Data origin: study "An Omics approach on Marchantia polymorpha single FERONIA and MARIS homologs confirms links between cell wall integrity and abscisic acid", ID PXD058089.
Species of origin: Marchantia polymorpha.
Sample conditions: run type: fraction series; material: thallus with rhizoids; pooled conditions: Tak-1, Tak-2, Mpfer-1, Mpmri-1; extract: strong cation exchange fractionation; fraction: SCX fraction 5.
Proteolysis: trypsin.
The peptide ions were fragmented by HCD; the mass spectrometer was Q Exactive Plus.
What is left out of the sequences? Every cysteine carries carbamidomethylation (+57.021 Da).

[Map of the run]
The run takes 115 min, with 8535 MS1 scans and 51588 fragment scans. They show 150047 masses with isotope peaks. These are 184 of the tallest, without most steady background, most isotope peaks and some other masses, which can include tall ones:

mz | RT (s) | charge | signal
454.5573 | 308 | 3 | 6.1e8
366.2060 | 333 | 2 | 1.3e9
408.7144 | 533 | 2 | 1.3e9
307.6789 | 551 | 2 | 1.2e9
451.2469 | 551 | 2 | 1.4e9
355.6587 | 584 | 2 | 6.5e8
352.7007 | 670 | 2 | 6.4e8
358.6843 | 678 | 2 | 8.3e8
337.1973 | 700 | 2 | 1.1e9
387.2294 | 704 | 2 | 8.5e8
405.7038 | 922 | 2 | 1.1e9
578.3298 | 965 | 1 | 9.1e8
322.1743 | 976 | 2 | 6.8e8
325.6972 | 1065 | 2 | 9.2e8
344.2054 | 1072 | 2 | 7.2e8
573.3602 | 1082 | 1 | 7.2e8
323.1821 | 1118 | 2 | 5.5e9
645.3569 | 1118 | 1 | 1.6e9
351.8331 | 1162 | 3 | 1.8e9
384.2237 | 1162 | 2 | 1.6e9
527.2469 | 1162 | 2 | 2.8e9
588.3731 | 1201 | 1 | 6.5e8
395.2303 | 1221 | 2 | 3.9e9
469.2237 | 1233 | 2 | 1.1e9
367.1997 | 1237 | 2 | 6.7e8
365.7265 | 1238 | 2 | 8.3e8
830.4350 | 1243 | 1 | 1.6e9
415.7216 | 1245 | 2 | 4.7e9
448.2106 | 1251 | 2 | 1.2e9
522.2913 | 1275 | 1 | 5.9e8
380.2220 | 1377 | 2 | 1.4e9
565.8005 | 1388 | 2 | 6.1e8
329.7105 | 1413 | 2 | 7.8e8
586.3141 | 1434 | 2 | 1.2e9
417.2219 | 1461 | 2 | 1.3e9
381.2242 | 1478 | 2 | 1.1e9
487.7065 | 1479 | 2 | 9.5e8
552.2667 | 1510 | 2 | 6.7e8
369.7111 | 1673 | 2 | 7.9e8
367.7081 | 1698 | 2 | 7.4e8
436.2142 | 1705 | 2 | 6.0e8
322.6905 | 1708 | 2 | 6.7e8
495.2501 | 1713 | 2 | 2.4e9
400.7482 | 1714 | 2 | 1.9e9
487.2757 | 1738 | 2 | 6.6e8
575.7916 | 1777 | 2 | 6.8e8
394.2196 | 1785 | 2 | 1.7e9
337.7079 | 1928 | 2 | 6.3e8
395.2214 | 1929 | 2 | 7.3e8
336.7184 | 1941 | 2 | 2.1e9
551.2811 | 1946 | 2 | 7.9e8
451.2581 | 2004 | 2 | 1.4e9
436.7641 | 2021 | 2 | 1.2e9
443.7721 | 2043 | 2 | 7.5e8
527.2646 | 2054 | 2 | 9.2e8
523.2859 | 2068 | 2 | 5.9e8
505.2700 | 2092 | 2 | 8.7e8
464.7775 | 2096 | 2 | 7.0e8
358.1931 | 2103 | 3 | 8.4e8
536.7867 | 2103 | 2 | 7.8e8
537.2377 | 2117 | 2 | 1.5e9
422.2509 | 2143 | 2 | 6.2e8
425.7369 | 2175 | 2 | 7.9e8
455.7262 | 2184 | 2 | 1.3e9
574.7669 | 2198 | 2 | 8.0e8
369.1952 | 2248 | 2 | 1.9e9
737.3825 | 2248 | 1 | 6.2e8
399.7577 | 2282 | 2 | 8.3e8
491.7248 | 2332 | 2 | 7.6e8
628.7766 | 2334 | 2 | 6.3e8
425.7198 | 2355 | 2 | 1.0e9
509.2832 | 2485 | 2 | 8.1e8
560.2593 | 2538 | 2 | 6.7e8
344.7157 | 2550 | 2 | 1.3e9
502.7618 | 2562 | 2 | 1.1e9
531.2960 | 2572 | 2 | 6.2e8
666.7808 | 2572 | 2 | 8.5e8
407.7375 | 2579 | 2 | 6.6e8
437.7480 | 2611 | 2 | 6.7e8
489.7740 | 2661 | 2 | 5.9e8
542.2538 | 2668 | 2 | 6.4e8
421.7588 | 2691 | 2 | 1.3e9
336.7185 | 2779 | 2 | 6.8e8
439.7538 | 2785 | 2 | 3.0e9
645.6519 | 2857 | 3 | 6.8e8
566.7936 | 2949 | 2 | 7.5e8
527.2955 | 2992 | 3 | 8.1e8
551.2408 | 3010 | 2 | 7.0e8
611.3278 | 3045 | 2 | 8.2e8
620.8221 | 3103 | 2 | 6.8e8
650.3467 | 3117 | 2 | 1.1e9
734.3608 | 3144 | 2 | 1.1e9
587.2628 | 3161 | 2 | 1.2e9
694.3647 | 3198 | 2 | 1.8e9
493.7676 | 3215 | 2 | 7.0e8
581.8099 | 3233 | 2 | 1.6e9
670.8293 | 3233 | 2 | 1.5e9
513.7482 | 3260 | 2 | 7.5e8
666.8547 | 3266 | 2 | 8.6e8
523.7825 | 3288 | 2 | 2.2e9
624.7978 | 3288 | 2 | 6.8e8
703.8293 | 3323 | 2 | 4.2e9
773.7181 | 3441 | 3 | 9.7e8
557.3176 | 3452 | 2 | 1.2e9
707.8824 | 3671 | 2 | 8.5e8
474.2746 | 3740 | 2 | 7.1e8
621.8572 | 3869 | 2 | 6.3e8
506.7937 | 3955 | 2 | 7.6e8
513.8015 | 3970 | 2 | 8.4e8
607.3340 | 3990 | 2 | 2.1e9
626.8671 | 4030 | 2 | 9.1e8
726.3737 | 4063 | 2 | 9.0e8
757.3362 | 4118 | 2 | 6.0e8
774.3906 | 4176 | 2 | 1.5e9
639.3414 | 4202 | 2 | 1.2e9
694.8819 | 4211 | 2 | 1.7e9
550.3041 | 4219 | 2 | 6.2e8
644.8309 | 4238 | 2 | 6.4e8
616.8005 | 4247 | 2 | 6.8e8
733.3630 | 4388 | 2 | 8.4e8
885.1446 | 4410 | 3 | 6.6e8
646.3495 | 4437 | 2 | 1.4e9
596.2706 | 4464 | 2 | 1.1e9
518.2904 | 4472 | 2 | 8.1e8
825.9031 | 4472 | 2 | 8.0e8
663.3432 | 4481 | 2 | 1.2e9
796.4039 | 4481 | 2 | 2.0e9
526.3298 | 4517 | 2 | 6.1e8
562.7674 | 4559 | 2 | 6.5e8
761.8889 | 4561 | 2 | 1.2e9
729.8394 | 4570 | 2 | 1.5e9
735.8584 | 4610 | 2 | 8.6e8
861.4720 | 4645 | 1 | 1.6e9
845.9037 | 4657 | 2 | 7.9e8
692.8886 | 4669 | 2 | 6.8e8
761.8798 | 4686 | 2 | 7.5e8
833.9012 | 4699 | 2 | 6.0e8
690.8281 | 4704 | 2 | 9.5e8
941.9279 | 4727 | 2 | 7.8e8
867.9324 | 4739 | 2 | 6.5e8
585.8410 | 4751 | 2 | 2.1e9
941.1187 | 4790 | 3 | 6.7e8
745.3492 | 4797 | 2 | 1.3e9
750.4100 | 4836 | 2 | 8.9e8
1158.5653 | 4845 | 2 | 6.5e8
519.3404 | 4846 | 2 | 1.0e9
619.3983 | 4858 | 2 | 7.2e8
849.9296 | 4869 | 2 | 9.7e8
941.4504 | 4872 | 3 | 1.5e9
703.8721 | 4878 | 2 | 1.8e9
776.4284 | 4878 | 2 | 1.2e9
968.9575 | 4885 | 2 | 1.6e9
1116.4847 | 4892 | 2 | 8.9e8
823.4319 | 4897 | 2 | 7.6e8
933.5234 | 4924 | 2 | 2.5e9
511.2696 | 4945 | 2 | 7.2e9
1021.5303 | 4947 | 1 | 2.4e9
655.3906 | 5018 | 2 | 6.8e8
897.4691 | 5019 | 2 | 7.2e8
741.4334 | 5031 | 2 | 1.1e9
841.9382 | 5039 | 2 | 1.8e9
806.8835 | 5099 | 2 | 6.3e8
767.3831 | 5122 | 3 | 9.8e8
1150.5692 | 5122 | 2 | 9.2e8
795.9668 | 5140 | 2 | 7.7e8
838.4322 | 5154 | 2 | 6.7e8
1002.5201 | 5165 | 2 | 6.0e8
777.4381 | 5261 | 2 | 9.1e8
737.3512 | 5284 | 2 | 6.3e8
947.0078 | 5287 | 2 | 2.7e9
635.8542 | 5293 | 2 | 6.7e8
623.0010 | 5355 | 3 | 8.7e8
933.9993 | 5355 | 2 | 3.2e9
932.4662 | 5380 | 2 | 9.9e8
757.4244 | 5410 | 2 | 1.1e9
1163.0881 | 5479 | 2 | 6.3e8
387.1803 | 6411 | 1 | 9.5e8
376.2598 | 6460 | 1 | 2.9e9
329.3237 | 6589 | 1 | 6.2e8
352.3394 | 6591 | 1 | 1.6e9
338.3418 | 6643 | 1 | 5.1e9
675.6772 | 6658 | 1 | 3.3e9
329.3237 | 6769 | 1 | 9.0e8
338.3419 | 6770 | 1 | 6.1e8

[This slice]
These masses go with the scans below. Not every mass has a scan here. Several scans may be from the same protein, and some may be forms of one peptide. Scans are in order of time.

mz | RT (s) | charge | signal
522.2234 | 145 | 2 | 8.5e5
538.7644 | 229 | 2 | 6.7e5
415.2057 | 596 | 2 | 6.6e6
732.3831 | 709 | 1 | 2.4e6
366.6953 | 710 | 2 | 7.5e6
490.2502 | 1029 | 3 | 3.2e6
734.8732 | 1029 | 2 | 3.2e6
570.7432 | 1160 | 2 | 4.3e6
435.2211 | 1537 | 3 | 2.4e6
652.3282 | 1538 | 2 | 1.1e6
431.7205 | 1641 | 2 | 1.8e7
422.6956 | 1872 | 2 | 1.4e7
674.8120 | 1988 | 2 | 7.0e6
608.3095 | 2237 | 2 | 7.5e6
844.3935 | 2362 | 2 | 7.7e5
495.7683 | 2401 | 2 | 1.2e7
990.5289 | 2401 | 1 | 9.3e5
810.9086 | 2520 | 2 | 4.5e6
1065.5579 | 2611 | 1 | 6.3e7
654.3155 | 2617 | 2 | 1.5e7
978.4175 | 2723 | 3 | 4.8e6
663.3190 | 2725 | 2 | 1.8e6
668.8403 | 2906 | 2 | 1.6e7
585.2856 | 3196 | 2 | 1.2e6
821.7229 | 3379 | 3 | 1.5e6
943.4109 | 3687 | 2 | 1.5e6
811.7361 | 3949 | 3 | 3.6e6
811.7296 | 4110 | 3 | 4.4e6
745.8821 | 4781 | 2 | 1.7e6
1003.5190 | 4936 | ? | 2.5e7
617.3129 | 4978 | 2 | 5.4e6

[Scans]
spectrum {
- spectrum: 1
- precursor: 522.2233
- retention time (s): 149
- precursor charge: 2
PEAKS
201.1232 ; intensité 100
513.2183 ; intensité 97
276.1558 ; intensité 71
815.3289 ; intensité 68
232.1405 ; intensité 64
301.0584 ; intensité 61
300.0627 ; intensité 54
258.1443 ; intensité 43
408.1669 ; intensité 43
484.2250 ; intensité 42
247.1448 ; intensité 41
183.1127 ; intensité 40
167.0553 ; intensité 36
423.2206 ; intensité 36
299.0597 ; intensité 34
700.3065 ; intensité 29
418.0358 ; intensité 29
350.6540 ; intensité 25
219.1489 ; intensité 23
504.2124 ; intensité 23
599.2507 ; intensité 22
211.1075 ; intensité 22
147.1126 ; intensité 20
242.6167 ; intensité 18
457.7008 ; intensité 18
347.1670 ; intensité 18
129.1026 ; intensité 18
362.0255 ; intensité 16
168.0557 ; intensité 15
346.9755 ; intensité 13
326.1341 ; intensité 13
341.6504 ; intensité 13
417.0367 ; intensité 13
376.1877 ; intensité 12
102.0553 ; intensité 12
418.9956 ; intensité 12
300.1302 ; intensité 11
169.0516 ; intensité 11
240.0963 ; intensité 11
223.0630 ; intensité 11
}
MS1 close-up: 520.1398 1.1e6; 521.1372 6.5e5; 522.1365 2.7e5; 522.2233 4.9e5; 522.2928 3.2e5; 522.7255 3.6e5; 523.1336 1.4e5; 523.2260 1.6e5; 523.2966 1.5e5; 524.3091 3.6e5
Top candidate: EVDTDHDGR - 0.99
Ions assigned: 201.1232 (a2+), 513.2183 (precursor-H2O++), 815.3289 (y7+), 232.1405 (y2+), 408.1669 (y7++), 484.2250 (y4+), 700.3065 (y6+), 350.6540 (y6++), 599.2507 (y5+), 211.1075 (b2-H2O+), 242.6167 (y4++), 457.7008 (y8++), 347.1670 (y3+), 326.1341 (b3-H2O+), 341.6504 (y6-H2O++), 102.0553 (a1+), 300.1302 (y5++)

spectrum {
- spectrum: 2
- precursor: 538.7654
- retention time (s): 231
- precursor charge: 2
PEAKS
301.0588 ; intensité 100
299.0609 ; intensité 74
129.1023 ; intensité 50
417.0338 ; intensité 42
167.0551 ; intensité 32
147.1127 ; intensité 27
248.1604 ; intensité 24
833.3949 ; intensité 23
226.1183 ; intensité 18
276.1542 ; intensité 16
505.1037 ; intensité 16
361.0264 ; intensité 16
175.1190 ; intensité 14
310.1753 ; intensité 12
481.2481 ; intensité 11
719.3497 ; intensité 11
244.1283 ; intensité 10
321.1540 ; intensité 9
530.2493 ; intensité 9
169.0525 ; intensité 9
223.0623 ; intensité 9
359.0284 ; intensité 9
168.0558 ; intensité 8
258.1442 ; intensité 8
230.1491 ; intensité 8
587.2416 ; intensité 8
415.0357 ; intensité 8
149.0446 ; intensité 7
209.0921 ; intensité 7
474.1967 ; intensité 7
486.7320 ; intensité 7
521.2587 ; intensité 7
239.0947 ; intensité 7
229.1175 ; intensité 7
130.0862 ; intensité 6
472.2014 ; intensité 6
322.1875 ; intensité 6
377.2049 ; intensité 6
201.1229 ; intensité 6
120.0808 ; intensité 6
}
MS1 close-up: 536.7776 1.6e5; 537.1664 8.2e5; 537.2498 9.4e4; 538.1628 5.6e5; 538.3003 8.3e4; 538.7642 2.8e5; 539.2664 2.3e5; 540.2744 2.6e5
Top candidate: DKNNDLETK - 0.99
Ions assigned: 129.1023 (y1-H2O+), 147.1127 (y1+), 248.1604 (y2+), 833.3949 (y7+), 226.1183 (b2-H2O+), 481.2481 (y8++), 719.3497 (y6+), 244.1283 (b2+), 530.2493 (precursor-NH3++), 230.1491 (y2-H2O+), 587.2416 (b5+), 130.0862 (y1-NH3+), 472.2014 (NDLE internal), 377.2049 (y3+)

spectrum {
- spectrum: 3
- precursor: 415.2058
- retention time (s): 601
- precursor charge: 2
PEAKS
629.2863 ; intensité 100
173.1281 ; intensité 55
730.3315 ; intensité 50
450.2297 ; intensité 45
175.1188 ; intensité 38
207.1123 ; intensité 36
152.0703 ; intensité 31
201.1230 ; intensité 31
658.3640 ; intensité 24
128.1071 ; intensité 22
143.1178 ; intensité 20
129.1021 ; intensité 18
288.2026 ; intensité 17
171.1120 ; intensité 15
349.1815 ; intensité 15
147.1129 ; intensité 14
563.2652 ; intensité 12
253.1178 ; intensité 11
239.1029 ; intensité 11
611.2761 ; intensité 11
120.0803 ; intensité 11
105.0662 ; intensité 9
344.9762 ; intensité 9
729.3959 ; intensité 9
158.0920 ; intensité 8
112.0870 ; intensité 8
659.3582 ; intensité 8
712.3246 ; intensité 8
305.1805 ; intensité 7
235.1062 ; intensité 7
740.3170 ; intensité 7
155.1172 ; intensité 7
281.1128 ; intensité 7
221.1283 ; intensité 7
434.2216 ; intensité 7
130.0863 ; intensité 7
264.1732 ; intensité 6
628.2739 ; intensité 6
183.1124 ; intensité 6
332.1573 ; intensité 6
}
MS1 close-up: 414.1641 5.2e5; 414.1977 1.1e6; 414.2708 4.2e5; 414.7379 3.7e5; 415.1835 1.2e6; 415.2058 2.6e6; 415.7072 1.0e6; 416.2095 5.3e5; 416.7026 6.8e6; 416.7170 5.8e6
Top candidate: unidentified

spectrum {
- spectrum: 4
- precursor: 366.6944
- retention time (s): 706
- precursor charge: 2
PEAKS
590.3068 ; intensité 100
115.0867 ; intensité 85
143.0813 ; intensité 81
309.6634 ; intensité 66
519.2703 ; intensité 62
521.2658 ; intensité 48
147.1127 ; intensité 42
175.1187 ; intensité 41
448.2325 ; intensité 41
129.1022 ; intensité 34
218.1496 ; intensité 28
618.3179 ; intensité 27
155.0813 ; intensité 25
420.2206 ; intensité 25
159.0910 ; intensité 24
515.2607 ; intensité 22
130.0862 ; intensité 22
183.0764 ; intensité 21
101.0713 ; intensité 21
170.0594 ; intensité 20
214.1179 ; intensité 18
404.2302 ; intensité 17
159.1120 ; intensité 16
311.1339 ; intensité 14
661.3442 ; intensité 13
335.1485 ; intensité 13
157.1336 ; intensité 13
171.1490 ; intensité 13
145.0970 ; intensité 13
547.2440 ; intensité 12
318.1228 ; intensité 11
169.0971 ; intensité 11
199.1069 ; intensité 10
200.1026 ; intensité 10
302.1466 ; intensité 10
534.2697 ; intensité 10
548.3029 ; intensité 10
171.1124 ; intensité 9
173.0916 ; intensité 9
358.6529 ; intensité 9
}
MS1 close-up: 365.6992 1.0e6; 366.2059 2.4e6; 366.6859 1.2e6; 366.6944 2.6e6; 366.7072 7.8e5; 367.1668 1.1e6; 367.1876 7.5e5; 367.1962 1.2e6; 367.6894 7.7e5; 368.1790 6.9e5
Top candidate: AAAALCR - 0.98
Ions assigned: 590.3068 (y5+), 115.0867 (a2+), 143.0813 (b2+), 519.2703 (y4+), 175.1187 (y1+), 448.2325 (y3+), 214.1179 (b3+), 661.3442 (y6+), 335.1485 (y2+), 318.1228 (y2-NH3+)

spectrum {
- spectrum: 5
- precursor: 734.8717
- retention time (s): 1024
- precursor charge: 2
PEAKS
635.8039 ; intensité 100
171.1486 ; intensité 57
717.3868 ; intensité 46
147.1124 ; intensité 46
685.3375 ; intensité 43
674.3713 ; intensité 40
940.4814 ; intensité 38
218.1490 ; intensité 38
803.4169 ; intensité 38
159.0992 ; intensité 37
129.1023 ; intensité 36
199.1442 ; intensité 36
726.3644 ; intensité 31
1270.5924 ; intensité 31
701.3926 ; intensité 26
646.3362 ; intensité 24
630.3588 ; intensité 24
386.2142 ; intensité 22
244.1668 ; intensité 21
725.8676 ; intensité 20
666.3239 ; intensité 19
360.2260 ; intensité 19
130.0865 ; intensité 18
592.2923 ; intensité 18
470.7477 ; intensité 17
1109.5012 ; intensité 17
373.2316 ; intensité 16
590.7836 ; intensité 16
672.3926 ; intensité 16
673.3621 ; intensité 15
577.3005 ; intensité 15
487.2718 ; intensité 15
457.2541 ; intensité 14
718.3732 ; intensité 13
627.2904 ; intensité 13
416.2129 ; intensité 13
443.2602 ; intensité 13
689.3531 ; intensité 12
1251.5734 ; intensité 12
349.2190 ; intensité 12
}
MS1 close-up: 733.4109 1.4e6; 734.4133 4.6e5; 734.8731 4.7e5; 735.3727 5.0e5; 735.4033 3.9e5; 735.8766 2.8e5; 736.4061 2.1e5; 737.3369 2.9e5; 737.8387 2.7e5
Top candidate: VVSNEHSQVEAAAK - 0.99
Ions assigned: 635.8039 (y12++), 171.1486 (a2+), 147.1124 (y1+), 685.3375 (y13++), 940.4814 (y9+), 218.1490 (y2+), 803.4169 (y8+), 129.1023 (y1-H2O+), 199.1442 (b2+), 726.3644 (precursor-NH3++), 1270.5924 (y12+), 725.8676 (precursor-H2O++), 666.3239 (b6+), 360.2260 (y4+), 130.0865 (y1-NH3+), 592.2923 (y11++), 470.7477 (y9++), 1109.5012 (b10+), 590.7836 (b11++), 627.2904 (y12-NH3++), 1251.5734 (b12+)

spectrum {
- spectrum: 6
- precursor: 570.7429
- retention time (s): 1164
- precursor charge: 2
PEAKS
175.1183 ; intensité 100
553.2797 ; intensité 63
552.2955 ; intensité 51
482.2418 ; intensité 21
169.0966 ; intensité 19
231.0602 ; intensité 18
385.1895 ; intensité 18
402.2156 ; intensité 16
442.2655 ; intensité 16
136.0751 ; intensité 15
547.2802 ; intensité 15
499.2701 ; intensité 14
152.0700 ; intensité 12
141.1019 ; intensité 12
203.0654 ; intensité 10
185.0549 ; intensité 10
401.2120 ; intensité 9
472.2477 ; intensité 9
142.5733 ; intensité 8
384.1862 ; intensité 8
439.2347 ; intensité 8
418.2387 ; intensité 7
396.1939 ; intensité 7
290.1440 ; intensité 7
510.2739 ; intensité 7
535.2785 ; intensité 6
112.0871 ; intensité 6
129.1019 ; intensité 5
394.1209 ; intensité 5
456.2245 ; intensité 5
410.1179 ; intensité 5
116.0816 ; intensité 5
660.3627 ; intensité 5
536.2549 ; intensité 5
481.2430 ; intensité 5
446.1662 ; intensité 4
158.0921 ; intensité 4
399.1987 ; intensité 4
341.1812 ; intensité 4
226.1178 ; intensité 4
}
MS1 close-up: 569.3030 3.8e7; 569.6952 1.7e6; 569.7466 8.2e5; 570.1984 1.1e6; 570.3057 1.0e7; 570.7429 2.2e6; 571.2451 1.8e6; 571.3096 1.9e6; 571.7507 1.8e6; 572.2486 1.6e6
Top candidate: no peptide assigned

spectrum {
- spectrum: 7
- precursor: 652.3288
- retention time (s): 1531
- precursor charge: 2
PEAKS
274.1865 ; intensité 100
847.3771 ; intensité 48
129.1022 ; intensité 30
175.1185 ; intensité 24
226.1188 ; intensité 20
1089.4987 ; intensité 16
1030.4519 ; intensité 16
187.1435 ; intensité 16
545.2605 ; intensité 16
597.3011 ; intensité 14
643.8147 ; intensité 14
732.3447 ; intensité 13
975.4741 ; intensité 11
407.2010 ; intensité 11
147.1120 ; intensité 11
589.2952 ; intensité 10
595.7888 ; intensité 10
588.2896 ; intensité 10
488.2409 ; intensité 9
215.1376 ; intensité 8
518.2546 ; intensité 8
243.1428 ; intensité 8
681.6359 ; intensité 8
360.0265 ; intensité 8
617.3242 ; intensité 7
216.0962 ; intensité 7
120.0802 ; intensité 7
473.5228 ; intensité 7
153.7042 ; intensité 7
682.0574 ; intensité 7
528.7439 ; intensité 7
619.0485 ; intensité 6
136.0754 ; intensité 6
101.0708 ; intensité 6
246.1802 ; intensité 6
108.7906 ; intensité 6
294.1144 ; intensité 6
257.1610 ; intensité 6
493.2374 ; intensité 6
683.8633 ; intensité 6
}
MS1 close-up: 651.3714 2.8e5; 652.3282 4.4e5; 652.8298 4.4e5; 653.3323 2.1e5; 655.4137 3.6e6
Top candidate: LTNKDDVEDVR - 0.99
Ions assigned: 274.1865 (y2+), 847.3771 (y7+), 175.1185 (y1+), 1089.4987 (y9+), 1030.4519 (b9+), 187.1435 (a2+), 545.2605 (y9++), 643.8147 (precursor-NH3++), 732.3447 (y6+), 975.4741 (y8+), 595.7888 (y10++), 488.2409 (y8++), 215.1376 (b2+), 518.2546 (y4+), 243.1428 (NK internal), 617.3242 (y5+), 216.0962 (TN internal), 257.1610 (y2-NH3+)

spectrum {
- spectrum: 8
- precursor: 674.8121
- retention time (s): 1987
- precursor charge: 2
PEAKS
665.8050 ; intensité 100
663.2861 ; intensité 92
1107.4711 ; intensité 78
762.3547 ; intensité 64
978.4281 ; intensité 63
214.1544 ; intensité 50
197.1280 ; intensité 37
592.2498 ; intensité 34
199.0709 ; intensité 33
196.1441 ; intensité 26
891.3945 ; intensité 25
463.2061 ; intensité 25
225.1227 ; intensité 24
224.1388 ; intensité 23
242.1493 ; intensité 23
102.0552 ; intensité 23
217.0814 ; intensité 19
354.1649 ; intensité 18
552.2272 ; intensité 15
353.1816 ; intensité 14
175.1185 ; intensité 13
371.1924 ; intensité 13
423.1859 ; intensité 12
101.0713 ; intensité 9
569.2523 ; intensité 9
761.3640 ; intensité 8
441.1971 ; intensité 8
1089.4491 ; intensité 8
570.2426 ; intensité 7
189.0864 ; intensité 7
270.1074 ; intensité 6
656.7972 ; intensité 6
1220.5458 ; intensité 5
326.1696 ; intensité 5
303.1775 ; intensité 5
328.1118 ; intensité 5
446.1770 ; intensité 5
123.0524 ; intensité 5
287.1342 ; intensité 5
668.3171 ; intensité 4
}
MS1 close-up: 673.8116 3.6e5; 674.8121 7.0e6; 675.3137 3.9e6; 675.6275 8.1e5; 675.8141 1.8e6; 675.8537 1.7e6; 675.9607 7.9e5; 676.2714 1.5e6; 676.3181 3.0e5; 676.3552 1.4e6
Top candidate: QLESEVAECQR - 0.99
Ions assigned: 665.8050 (precursor-H2O++), 663.2861 (y5+), 1107.4711 (y9+), 762.3547 (y6+), 978.4281 (y8+), 214.1544 (a2+), 592.2498 (y4+), 199.0709 (ES-H2O internal), 891.3945 (y7+), 463.2061 (y3+), 225.1227 (b2-NH3+), 224.1388 (b2-H2O+), 242.1493 (b2+), 102.0552 (E immonium), 217.0814 (ES internal), 354.1649 (b3-NH3+), 353.1816 (b3-H2O+), 175.1185 (y1+), 371.1924 (b3+), 101.0713 (a1+), 569.2523 (b5-H2O+), 441.1971 (b4-NH3+), 570.2426 (b5-NH3+), 189.0864 (ES-CO internal), 1220.5458 (y10+), 303.1775 (y2+), 446.1770 (y3-NH3+), 668.3171 (b6-H2O+)

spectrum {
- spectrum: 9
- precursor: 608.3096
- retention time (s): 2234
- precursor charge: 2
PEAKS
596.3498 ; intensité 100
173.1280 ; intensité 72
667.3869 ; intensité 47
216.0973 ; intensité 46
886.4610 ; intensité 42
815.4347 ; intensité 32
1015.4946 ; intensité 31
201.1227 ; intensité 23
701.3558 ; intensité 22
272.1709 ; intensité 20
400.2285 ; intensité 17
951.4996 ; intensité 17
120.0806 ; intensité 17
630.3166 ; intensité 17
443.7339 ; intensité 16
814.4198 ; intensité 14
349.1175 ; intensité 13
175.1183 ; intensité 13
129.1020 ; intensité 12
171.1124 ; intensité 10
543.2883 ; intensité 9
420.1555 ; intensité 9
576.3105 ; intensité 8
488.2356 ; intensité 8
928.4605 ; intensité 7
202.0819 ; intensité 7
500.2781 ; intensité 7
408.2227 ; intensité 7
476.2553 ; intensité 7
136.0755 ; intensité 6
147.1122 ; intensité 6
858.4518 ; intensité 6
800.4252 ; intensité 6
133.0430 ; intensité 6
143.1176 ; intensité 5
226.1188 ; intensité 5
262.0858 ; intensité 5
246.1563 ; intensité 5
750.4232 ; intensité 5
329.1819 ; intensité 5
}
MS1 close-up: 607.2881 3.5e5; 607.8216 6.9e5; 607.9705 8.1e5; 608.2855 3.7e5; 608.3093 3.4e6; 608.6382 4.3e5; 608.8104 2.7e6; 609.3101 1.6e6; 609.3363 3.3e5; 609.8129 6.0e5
Top candidate: SISNM[+15.9949]APVGAPR - 0.99
Ions assigned: 596.3498 (y6+), 173.1280 (a2+), 667.3869 (y7+), 1015.4946 (y10+), 201.1227 (b2+), 272.1709 (y2+), 400.2285 (y4+), 951.4996 (y10-CH4SO+), 814.4198 (y8+), 349.1175 (SNM[+15.9949] internal), 175.1183 (y1+), 420.1555 (SNM[+15.9949]A internal), 576.3105 (precursor-CH4SO++), 928.4605 (y9+), 202.0819 (SN internal), 226.1188 (GAP internal), 262.0858 (NM[+15.9949] internal), 750.4232 (y8-CH4SO+)

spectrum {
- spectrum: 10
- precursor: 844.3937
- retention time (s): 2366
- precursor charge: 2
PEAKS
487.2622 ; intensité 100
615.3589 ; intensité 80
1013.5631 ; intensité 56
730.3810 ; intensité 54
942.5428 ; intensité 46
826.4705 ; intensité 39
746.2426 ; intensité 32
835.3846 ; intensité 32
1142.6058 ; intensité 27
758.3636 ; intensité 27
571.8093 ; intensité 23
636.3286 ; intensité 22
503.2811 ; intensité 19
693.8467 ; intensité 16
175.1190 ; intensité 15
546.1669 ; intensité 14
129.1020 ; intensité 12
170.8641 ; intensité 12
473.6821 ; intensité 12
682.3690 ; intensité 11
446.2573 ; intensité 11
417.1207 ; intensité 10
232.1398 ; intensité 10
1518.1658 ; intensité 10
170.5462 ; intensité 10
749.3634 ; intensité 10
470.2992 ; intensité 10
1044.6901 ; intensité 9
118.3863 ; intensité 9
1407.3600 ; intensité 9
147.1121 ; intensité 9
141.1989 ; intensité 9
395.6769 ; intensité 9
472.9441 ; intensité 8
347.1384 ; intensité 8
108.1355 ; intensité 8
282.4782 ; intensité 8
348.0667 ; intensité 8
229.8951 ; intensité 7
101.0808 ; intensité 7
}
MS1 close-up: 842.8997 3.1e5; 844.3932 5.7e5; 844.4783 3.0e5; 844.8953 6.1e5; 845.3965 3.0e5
Top candidate: GDEDEEAVLDKPASGR - 0.99
Ions assigned: 487.2622 (y5+), 615.3589 (y6+), 1013.5631 (y10+), 730.3810 (y7+), 942.5428 (y9+), 746.2426 (b7+), 835.3846 (precursor-H2O++), 1142.6058 (y11+), 758.3636 (y14++), 571.8093 (y11++), 636.3286 (y12++), 693.8467 (y13++), 175.1190 (y1+), 546.1669 (b5+), 417.1207 (b4+), 232.1398 (y2+), 749.3634 (y14-H2O++)

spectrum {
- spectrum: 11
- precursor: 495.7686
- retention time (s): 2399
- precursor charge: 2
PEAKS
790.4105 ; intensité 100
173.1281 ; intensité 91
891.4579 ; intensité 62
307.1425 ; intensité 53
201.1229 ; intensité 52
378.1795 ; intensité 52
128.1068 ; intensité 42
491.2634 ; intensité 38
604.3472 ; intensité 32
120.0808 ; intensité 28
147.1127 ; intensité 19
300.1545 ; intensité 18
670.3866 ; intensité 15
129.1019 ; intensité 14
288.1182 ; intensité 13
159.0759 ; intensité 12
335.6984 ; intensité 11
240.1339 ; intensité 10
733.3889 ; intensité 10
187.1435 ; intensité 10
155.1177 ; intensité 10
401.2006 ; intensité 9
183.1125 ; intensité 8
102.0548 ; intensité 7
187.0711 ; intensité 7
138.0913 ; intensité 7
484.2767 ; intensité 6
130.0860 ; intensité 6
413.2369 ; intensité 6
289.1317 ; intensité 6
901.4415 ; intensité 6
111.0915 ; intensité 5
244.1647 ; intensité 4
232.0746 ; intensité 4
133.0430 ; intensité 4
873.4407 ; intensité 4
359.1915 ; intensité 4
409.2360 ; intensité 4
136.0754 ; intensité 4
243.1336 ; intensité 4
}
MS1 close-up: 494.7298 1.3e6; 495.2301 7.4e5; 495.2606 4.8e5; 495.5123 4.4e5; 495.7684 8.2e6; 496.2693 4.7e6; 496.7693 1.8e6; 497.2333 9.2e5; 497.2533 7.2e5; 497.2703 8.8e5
Top candidate: VTGELLACK - 0.99
Ions assigned: 790.4105 (y7+), 173.1281 (a2+), 891.4579 (y8+), 307.1425 (y2+), 201.1229 (b2+), 378.1795 (y3+), 491.2634 (y4+), 604.3472 (y5+), 147.1127 (y1+), 300.1545 (GEL internal), 129.1019 (y1-H2O+), 288.1182 (TGE internal), 159.0759 (TG internal), 240.1339 (b3-H2O+), 733.3889 (y6+), 401.2006 (TGEL internal), 183.1125 (b2-H2O+), 102.0548 (E immonium), 187.0711 (GE internal), 130.0860 (y1-NH3+), 413.2369 (GELL internal), 289.1317 (y2-H2O+), 232.0746 (AC internal), 133.0430 (C(cam) immonium), 873.4407 (y8-H2O+), 243.1336 (EL internal)

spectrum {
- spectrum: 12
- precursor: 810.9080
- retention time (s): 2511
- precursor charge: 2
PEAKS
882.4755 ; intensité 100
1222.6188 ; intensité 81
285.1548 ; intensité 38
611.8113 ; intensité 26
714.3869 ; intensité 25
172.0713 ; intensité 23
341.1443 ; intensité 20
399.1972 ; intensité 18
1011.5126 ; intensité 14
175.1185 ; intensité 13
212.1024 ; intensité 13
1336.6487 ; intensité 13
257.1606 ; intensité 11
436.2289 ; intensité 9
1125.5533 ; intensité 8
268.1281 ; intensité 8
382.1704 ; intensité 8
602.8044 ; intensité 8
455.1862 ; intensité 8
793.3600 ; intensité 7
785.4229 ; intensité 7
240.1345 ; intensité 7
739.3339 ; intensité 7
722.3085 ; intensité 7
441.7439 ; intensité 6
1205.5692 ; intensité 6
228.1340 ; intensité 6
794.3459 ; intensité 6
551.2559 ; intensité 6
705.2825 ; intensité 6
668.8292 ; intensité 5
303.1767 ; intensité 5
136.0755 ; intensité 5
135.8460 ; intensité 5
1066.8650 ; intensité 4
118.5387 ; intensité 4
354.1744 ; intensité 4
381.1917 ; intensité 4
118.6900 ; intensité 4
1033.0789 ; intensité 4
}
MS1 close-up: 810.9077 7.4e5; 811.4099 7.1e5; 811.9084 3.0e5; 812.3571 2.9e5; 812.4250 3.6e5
Top candidate: NGLNPNEPAPTNVQR - 0.99
Ions assigned: 882.4755 (y8+), 1222.6188 (y11+), 285.1548 (b3+), 611.8113 (y11++), 714.3869 (y6+), 172.0713 (b2+), 341.1443 (PNE internal), 399.1972 (b4+), 1011.5126 (y9+), 175.1185 (y1+), 212.1024 (NP internal), 1336.6487 (y12+), 257.1606 (a3+), 1125.5533 (y10+), 268.1281 (b3-NH3+), 382.1704 (b4-NH3+), 602.8044 (y11-H2O++), 455.1862 (NPNE internal), 785.4229 (y7+), 739.3339 (b7+), 722.3085 (b7-NH3+), 441.7439 (y8++), 228.1340 (LN internal), 668.8292 (y12++), 303.1767 (y2+)

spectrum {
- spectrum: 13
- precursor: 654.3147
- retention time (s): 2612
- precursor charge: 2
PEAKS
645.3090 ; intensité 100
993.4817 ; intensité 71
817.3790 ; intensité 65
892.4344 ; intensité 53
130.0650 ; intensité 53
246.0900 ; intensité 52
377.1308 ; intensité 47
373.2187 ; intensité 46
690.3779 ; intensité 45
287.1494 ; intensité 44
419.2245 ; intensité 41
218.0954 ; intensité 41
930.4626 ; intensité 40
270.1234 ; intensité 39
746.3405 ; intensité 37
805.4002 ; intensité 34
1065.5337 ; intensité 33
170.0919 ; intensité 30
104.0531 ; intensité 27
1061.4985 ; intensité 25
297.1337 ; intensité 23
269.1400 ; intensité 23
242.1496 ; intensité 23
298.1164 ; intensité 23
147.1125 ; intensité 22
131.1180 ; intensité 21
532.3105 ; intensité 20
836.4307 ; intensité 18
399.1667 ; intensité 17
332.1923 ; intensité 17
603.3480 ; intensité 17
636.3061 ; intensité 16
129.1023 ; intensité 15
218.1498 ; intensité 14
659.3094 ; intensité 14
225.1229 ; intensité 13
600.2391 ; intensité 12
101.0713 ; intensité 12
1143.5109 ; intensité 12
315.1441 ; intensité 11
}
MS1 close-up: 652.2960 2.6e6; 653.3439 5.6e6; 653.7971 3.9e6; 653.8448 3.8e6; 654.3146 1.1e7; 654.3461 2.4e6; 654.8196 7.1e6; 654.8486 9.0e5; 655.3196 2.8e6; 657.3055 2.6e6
Top candidate: QWTSDSALSNAK - 0.99
Ions assigned: 645.3090 (precursor-H2O++), 993.4817 (y10+), 892.4344 (y9+), 690.3779 (y7+), 287.1494 (a2+), 419.2245 (y4+), 805.4002 (y8+), 297.1337 (b2-H2O+), 298.1164 (b2-NH3+), 147.1125 (y1+), 532.3105 (y5+), 399.1667 (b3-NH3+), 332.1923 (y3+), 603.3480 (y6+), 129.1023 (y1-H2O+), 218.1498 (y2+), 600.2391 (b5-H2O+), 101.0713 (a1+), 1143.5109 (b11-H2O+), 315.1441 (b2+)

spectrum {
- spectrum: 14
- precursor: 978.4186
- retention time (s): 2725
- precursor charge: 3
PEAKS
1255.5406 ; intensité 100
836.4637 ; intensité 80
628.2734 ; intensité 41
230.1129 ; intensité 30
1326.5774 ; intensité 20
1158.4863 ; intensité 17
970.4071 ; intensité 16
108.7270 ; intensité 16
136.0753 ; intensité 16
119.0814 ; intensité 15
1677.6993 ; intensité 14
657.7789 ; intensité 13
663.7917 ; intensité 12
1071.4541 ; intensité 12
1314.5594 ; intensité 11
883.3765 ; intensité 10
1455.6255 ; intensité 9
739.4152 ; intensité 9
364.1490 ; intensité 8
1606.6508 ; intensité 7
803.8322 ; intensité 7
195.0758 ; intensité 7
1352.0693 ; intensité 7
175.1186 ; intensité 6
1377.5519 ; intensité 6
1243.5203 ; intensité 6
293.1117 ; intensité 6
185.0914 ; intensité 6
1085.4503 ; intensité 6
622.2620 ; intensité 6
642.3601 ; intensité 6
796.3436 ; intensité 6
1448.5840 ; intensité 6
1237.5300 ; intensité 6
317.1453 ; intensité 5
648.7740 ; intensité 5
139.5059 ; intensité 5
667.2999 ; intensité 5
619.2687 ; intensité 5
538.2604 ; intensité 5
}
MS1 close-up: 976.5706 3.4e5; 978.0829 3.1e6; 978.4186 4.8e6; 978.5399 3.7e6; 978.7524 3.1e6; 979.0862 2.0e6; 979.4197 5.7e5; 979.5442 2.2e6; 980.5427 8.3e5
Top candidate: TQSSQADTHASEAYEAPSTSSEEYAER picked at isotope +1 - 0.99
Ions assigned: 1255.5406 (y11+), 628.2734 (y11++), 230.1129 (b2+), 1326.5774 (y12+), 1158.4863 (y10+), 970.4071 (y8+), 136.0753 (Y immonium), 1677.6993 (b16+), 657.7789 (b13++), 663.7917 (y12++), 1071.4541 (y9+), 1314.5594 (b13+), 883.3765 (y7+), 1455.6255 (y13+), 364.1490 (EAY internal), 1606.6508 (b15+), 803.8322 (b15++), 1352.0693 (y25++), 175.1186 (y1+), 1243.5203 (b12+), 293.1117 (YE internal), 185.0914 (PS internal), 622.2620 (b12++), 796.3436 (y6+), 1237.5300 (y11-H2O+), 317.1453 (b3+), 648.7740 (b13-H2O++), 667.2999 (y5+), 619.2687 (y11-H2O++), 538.2604 (y4+)

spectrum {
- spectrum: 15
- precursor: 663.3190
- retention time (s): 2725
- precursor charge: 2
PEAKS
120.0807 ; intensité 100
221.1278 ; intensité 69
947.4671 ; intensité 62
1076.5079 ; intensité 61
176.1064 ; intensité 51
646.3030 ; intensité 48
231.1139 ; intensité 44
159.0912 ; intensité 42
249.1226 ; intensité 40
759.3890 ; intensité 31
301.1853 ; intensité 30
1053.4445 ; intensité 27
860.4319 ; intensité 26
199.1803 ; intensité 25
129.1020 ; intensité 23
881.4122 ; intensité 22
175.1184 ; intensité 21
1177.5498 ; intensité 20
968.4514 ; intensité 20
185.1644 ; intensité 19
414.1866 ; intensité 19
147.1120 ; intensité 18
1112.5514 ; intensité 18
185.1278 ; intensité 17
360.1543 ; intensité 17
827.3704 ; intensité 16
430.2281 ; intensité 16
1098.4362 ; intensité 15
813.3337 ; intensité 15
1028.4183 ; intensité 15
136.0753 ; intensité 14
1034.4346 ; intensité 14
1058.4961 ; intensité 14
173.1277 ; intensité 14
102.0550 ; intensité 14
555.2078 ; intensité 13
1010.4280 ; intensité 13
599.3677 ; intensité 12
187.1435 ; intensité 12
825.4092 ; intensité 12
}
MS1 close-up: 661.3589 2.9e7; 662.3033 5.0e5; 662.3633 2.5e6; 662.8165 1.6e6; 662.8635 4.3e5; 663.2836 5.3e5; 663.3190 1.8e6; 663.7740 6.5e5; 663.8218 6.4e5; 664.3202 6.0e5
Top candidate: FTESTLSEEGPK picked at isotope +1 - 0.99
Ions assigned: 120.0807 (F immonium), 221.1278 (a2+), 947.4671 (y9+), 1076.5079 (y10+), 646.3030 (y6+), 231.1139 (b2-H2O+), 249.1226 (b2+), 759.3890 (y7+), 301.1853 (y3+), 860.4319 (y8+), 129.1020 (y1-H2O+), 1177.5498 (y11+), 147.1120 (y1+), 360.1543 (b3-H2O+), 430.2281 (y4+), 1058.4961 (y10-H2O+), 102.0550 (E immonium)

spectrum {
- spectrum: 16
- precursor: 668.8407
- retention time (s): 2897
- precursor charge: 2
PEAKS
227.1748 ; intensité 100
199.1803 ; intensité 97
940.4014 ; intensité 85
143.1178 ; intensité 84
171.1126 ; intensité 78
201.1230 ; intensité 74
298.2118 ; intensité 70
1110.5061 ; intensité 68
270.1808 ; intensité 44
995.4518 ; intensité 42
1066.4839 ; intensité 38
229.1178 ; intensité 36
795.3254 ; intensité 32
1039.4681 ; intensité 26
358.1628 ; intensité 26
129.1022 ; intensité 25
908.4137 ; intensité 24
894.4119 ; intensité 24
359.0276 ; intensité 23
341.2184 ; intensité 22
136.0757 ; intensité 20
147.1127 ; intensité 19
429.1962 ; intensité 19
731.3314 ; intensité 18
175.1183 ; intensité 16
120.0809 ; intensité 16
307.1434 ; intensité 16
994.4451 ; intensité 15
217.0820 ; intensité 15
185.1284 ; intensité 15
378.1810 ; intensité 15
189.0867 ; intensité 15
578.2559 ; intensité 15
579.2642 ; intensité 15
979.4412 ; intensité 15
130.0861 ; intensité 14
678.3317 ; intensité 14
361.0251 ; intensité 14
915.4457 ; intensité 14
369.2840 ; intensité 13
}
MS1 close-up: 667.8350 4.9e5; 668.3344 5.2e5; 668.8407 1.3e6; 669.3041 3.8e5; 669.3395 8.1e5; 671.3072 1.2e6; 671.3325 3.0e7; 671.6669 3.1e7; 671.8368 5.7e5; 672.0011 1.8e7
Top candidate: LLAVSEENNYGK - 0.90
Ions assigned: 227.1748 (b2+), 199.1803 (a2+), 940.4014 (y8+), 298.2118 (b3+), 1110.5061 (y10+), 1039.4681 (y9+), 129.1022 (y1-H2O+), 136.0757 (Y immonium), 147.1127 (y1+), 578.2559 (y5-NH3+), 130.0861 (y1-NH3+)
Likely also present: DIEAIEQSM[+15.9949]ER (2+), giving 175.1183 (y1+), 229.1178 (b2+), 358.1628 (b3+), 429.1962 (b4+), 795.3254 (y6+), 908.4137 (y7+)

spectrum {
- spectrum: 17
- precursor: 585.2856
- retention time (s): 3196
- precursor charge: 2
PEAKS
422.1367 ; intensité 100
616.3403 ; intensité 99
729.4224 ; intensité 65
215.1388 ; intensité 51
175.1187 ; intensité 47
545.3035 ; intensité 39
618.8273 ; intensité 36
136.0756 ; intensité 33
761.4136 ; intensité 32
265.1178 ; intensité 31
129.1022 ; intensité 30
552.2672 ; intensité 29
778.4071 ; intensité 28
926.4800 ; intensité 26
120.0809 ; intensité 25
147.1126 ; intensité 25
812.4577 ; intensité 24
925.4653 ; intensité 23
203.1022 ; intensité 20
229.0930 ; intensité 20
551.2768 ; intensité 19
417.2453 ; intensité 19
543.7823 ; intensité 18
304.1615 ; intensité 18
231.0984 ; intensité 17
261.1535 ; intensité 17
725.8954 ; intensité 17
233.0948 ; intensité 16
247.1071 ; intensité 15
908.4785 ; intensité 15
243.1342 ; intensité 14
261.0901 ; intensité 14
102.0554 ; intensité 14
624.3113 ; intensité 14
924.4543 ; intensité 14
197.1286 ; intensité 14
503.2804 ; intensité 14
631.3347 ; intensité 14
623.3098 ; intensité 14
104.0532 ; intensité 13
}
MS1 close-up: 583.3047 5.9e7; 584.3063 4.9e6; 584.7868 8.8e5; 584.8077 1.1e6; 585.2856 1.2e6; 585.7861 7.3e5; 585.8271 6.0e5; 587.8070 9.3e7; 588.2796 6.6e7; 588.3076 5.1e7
Top candidate: GGNYFQLENK - 0.95
Ions assigned: 136.0756 (Y immonium), 129.1022 (y1-H2O+), 778.4071 (y6+), 120.0809 (F immonium), 147.1126 (y1+), 229.0930 (b3+), 261.1535 (y2+), 102.0554 (E immonium), 924.4543 (y7-NH3+), 503.2804 (y4+), 631.3347 (y5+)
Likely also present: EYM[+15.9949]IAQIER (2+), giving 175.1187 (y1+), 304.1615 (y2+), 417.2453 (y3+), 545.3035 (y4+), 616.3403 (y5+), 729.4224 (y6+)

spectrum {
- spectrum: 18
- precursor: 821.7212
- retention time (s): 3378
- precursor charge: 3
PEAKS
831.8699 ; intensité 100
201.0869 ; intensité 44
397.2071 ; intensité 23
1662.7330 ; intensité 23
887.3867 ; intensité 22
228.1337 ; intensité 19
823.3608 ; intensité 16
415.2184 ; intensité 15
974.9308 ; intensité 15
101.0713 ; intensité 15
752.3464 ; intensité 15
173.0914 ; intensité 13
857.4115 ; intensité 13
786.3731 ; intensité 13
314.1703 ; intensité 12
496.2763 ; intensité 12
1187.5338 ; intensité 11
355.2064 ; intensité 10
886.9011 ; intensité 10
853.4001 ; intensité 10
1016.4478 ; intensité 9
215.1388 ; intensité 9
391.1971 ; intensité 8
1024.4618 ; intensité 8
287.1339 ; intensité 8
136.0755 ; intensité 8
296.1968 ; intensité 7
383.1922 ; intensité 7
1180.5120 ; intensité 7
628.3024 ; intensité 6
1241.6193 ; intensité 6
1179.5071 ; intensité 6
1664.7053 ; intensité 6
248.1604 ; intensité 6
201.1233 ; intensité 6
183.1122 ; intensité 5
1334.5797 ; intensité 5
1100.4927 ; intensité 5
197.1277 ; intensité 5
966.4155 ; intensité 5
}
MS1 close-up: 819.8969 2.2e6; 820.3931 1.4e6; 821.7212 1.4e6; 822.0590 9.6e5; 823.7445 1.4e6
Top candidate: AEITVSAQPGSSFSNEAGTSADHAK picked at isotope +1 - 0.99
Ions assigned: 831.8699 (y17++), 201.0869 (b2+), 397.2071 (b4-H2O+), 1662.7330 (y17+), 887.3867 (y18-NH3++), 823.3608 (y17-NH3++), 415.2184 (b4+), 974.9308 (y20++), 101.0713 (Q immonium), 173.0914 (a2+), 857.4115 (y9+), 786.3731 (y8+), 314.1703 (b3+), 496.2763 (b5-H2O+), 1187.5338 (y12+), 355.2064 (y3+), 886.9011 (y18-H2O++), 215.1388 (IT internal), 1024.4618 (y21++), 287.1339 (SAQ internal), 628.3024 (y6+), 201.1233 (y2-NH3+), 1334.5797 (y13+), 1100.4927 (y11+), 197.1277 (IT-H2O internal), 966.4155 (y20-NH3++)

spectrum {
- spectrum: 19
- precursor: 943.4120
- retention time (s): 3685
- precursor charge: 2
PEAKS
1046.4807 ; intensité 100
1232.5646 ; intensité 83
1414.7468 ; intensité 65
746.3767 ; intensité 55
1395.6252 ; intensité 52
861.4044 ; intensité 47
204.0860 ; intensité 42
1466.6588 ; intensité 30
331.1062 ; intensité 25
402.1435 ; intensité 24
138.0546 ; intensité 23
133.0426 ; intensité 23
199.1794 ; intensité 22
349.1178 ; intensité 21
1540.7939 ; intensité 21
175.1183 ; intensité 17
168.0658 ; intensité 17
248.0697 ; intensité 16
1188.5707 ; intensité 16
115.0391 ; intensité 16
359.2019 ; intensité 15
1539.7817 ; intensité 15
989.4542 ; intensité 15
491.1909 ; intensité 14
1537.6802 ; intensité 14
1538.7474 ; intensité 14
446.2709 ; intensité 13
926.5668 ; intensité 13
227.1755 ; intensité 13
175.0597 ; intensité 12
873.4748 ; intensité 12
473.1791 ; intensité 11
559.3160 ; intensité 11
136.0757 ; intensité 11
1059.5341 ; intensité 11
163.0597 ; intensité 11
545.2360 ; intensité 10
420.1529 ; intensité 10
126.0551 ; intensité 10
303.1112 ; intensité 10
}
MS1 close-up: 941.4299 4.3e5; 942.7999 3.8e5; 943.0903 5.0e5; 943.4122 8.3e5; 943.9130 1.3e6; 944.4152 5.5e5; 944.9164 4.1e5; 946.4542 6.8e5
Top candidate: CSTAAYWGQN[+0.9840]GNEGTLR - 0.99
Ions assigned: 1046.4807 (y10+), 1232.5646 (y11+), 746.3767 (y7+), 1395.6252 (y12+), 861.4044 (y8+), 1466.6588 (y13+), 331.1062 (b3-H2O+), 402.1435 (b4-H2O+), 133.0426 (a1+), 349.1178 (b3+), 175.1183 (y1+), 248.0697 (b2+), 989.4542 (y9+), 491.1909 (b5+), 446.2709 (y4+), 473.1791 (b5-H2O+), 136.0757 (Y immonium), 420.1529 (b4+)

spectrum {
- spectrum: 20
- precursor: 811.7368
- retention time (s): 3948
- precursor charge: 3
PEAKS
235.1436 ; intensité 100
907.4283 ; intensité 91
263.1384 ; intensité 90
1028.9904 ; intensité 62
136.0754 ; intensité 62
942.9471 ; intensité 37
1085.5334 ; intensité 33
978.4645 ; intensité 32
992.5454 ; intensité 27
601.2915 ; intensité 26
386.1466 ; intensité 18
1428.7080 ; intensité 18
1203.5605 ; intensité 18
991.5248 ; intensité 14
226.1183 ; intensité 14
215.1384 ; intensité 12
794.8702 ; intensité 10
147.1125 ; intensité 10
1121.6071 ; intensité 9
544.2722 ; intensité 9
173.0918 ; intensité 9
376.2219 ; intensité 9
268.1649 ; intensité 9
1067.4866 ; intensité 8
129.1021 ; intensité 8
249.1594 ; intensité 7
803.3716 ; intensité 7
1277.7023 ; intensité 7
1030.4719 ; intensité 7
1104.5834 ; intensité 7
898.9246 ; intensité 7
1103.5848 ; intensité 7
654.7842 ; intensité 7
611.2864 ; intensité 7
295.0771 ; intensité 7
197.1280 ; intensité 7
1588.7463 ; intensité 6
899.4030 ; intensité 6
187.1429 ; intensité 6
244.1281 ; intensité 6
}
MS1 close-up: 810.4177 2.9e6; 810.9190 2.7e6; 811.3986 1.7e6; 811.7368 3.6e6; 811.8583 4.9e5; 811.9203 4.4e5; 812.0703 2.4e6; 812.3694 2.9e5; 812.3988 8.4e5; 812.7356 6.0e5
Top candidate: VYITAAPQCPKPDNYLGPNGEK picked at isotope +1 - 0.99
Ions assigned: 235.1436 (a2+), 907.4283 (y16++), 263.1384 (b2+), 1028.9904 (y19++), 136.0754 (Y immonium), 942.9471 (y17++), 1085.5334 (y20++), 978.4645 (y18++), 601.2915 (y6+), 386.1466 (PQC internal), 1428.7080 (y13+), 1203.5605 (y11+), 226.1183 (PQ internal), 215.1384 (IT internal), 794.8702 (y14++), 147.1125 (y1+), 544.2722 (y5+), 173.0918 (TA internal), 376.2219 (b3+), 268.1649 (LGP internal), 129.1021 (y1-H2O+), 197.1280 (IT-H2O internal), 1588.7463 (y14+), 187.1429 (IT-CO internal), 244.1281 (TAA internal)

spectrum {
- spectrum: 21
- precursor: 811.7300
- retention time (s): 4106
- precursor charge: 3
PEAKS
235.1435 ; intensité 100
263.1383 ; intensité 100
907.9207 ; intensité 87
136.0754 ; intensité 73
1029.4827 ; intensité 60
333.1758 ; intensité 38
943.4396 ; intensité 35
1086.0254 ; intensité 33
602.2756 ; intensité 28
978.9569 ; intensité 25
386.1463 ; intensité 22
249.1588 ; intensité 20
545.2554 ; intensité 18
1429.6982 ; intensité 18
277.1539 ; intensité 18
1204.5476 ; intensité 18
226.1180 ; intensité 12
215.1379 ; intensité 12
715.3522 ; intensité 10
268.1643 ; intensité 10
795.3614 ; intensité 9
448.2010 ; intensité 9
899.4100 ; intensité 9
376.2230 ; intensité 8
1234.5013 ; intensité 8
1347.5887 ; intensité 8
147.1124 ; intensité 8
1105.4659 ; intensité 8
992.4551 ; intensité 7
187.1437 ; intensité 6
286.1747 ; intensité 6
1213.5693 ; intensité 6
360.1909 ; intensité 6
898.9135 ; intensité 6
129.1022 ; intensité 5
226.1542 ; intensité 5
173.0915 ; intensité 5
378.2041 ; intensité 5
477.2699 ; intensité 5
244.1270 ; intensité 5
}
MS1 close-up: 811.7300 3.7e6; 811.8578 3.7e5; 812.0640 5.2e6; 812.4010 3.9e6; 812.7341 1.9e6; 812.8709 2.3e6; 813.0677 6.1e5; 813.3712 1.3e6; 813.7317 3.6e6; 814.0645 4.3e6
Top candidate: VYITAAPQCPKPDNYLGPN[+0.9840]GEK - 0.99
Ions assigned: 235.1435 (a2+), 263.1383 (b2+), 907.9207 (y16++), 136.0754 (Y immonium), 1029.4827 (y19++), 333.1758 (y3+), 943.4396 (y17++), 1086.0254 (y20++), 602.2756 (y6+), 978.9569 (y18++), 386.1463 (PQC internal), 249.1588 (YI-CO internal), 545.2554 (y5+), 1429.6982 (y13+), 277.1539 (YI internal), 1204.5476 (y11+), 226.1180 (PQ internal), 215.1379 (IT internal), 715.3522 (y7+), 268.1643 (LGP internal), 795.3614 (y14++), 448.2010 (y4+), 899.4100 (y16-NH3++), 376.2230 (b3+), 147.1124 (y1+), 992.4551 (y9+), 187.1437 (IT-CO internal), 286.1747 (ITA internal), 360.1909 (YIT-H2O internal), 898.9135 (y16-H2O++), 129.1022 (y1-H2O+), 226.1542 (PK internal), 173.0915 (TA internal), 378.2041 (YIT internal), 477.2699 (b4+), 244.1270 (TAA internal)

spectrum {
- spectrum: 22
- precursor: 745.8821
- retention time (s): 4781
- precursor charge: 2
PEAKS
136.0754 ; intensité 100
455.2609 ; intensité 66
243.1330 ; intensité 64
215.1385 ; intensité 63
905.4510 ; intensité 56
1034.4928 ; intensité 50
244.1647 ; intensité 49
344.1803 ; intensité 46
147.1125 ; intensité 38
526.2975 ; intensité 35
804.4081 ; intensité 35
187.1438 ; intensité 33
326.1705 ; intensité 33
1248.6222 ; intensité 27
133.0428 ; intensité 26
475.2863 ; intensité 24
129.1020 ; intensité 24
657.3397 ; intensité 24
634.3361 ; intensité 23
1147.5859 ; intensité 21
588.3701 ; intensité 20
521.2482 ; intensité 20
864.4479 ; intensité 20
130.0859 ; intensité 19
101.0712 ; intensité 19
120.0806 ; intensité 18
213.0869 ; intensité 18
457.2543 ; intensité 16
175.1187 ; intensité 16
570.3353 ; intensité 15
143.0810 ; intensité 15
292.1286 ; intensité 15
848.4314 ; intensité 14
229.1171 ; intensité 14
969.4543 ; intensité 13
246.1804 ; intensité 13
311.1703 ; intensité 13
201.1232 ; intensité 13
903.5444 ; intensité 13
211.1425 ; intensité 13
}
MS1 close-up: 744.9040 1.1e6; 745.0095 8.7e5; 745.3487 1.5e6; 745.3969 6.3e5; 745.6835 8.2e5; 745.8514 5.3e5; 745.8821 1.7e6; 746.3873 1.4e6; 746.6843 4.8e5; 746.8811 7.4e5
Top candidate: LETLETFMAPNPK - 0.99
Ions assigned: 455.2609 (y4+), 243.1330 (b2+), 215.1385 (a2+), 905.4510 (y8+), 1034.4928 (y9+), 244.1647 (y2+), 344.1803 (b3+), 147.1125 (y1+), 526.2975 (y5+), 804.4081 (y7+), 326.1705 (b3-H2O+), 1248.6222 (y11+), 129.1020 (y1-H2O+), 657.3397 (y6+), 1147.5859 (y10+), 130.0859 (y1-NH3+), 120.0806 (F immonium)

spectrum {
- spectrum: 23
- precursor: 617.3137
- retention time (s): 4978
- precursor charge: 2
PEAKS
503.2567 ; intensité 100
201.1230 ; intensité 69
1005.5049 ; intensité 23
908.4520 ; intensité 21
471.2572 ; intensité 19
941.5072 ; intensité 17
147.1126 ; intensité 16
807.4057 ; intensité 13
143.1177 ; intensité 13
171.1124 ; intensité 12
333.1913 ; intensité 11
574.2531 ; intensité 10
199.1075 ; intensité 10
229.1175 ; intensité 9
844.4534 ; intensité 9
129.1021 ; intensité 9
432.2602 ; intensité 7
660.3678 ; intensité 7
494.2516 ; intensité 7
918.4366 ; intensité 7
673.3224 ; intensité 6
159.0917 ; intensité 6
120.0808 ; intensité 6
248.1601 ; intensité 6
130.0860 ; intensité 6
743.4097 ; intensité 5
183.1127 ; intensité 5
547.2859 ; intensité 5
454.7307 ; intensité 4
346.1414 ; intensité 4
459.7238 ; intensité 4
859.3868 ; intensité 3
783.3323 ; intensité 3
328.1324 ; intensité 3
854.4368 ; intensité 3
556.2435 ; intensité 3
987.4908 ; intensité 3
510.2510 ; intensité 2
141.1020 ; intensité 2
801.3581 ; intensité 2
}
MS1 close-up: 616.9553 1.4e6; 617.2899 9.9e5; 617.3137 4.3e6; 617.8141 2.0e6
Top candidate: DLPTM[+15.9949]LDVWK - 0.99
Ions assigned: 503.2567 (y8++), 201.1230 (a2+), 1005.5049 (y8+), 908.4520 (y7+), 471.2572 (y8-CH4SO++), 941.5072 (y8-CH4SO+), 147.1126 (y1+), 807.4057 (y6+), 171.1124 (PT-CO internal), 333.1913 (y2+), 574.2531 (b5+), 199.1075 (PT internal), 229.1175 (b2+), 844.4534 (y7-CH4SO+), 129.1021 (y1-H2O+), 432.2602 (y3+), 660.3678 (y5+), 494.2516 (y8-H2O++), 673.3224 (PTM[+15.9949]LDV internal), 159.0917 (W immonium), 130.0860 (y1-NH3+), 743.4097 (y6-CH4SO+), 547.2859 (y4+), 454.7307 (y7++), 346.1414 (PTM[+15.9949] internal), 328.1324 (PTM[+15.9949]-H2O internal), 556.2435 (b5-H2O+), 987.4908 (y8-H2O+), 510.2510 (b5-CH4SO+)

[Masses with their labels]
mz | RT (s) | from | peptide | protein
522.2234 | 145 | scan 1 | EVDTDHDGR | non-specific serine/threonine protein kinase (A0AAF6B3G4)
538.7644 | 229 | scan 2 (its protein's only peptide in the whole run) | DKNNDLETK | Uncharacterized protein (A0A176WFJ2) (rests on one peptide)
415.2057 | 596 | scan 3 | unassigned | -
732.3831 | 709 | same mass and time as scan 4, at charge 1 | AAAALCR | non-specific serine/threonine protein kinase (A0AAF6B3G4)
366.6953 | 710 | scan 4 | AAAALCR | non-specific serine/threonine protein kinase (A0AAF6B3G4)
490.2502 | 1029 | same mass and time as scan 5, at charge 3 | VVSNEHSQVEAAAK | DEAD-box RNA helicase (A0A176W0W1)
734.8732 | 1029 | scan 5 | VVSNEHSQVEAAAK | DEAD-box RNA helicase (A0A176W0W1)
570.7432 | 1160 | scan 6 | unassigned | -
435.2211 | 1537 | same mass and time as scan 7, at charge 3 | LTNKDDVEDVR | non-specific serine/threonine protein kinase (A0AAF6B3G4)
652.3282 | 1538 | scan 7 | LTNKDDVEDVR | non-specific serine/threonine protein kinase (A0AAF6B3G4)
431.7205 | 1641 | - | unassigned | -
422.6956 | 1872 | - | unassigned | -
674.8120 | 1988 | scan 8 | QLESEVAECQR | chitinase (A0A176VNE6)
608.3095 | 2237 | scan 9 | SISNM[+15.9949]APVGAPR | non-specific serine/threonine protein kinase (A0AAF6B3G4)
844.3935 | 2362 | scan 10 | GDEDEEAVLDKPASGR | DEAD-box RNA helicase (A0A176W0W1)
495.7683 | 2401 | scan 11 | VTGELLACK | non-specific serine/threonine protein kinase (A0AAF6B3G4)
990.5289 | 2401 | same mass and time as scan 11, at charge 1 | VTGELLACK | non-specific serine/threonine protein kinase (A0AAF6B3G4)
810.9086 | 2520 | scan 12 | NGLNPNEPAPTNVQR | non-specific serine/threonine protein kinase (A0AAF6B3G4)
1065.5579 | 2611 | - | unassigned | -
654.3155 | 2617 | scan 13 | QWTSDSALSNAK | chitinase (A0A176VNE6)
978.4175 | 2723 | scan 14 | TQSSQADTHASEAYEAPSTSSEEYAER picked at isotope +1 | DEAD-box RNA helicase (A0A176W0W1)
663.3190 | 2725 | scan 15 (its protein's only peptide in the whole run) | FTESTLSEEGPK picked at isotope +1 | Rhodanese domain-containing protein (A0A176WGH2) (rests on one peptide)
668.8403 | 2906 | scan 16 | LLAVSEENNYGK | chitinase (A0A176VNE6)
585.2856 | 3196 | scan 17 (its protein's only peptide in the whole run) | GGNYFQLENK | POAT3 (rests on one peptide)
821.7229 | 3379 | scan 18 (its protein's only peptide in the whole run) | AEITVSAQPGSSFSNEAGTSADHAK picked at isotope +1 | Uncharacterized protein (A0A176WFJ2) (rests on one peptide)
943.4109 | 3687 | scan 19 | CSTAAYWGQN[+0.9840]GNEGTLR | chitinase (A0A176VNE6)
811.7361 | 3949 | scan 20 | VYITAAPQCPKPDNYLGPNGEK picked at isotope +1 | chitinase (A0A176VNE6)
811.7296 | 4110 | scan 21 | VYITAAPQCPKPDNYLGPN[+0.9840]GEK | chitinase (A0A176VNE6)
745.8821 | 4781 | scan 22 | LETLETFMAPNPK | DEAD-box RNA helicase (A0A176W0W1)
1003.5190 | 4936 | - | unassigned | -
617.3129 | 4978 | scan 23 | DLPTM[+15.9949]LDVWK | chitinase (A0A176VNE6)

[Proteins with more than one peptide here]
- Scans 1, 4, 7, 9, 11 and 12: 6 peptides of non-specific serine/threonine protein kinase (Mp_3g22080, A0AAF6B3G4). These scans cover residues 13-27, 102-110, 117-127, 181-187, 500-508 and 532-543 of its 548 residues.
- Scans 2 and 18: 2 peptides of Uncharacterized protein (AXG93_1276s1030, A0A176WFJ2). These scans cover residues 408-432 and 891-899 of its 1058 residues.
- Scans 5, 10, 14 and 22: 4 peptides of DEAD-box RNA helicase (AXG93_3310s1060, A0A176W0W1). These scans cover residues 384-397, 427-442, 448-474 and 894-906 of its 995 residues.
- Scans 8, 13, 16, 19, 20, 21 and 23: 6 peptides of chitinase (Mp_zg00570, A0A176VNE6). These scans cover residues 92-108, 151-161, 234-245, 247-268 and 292-313 of its 387 residues.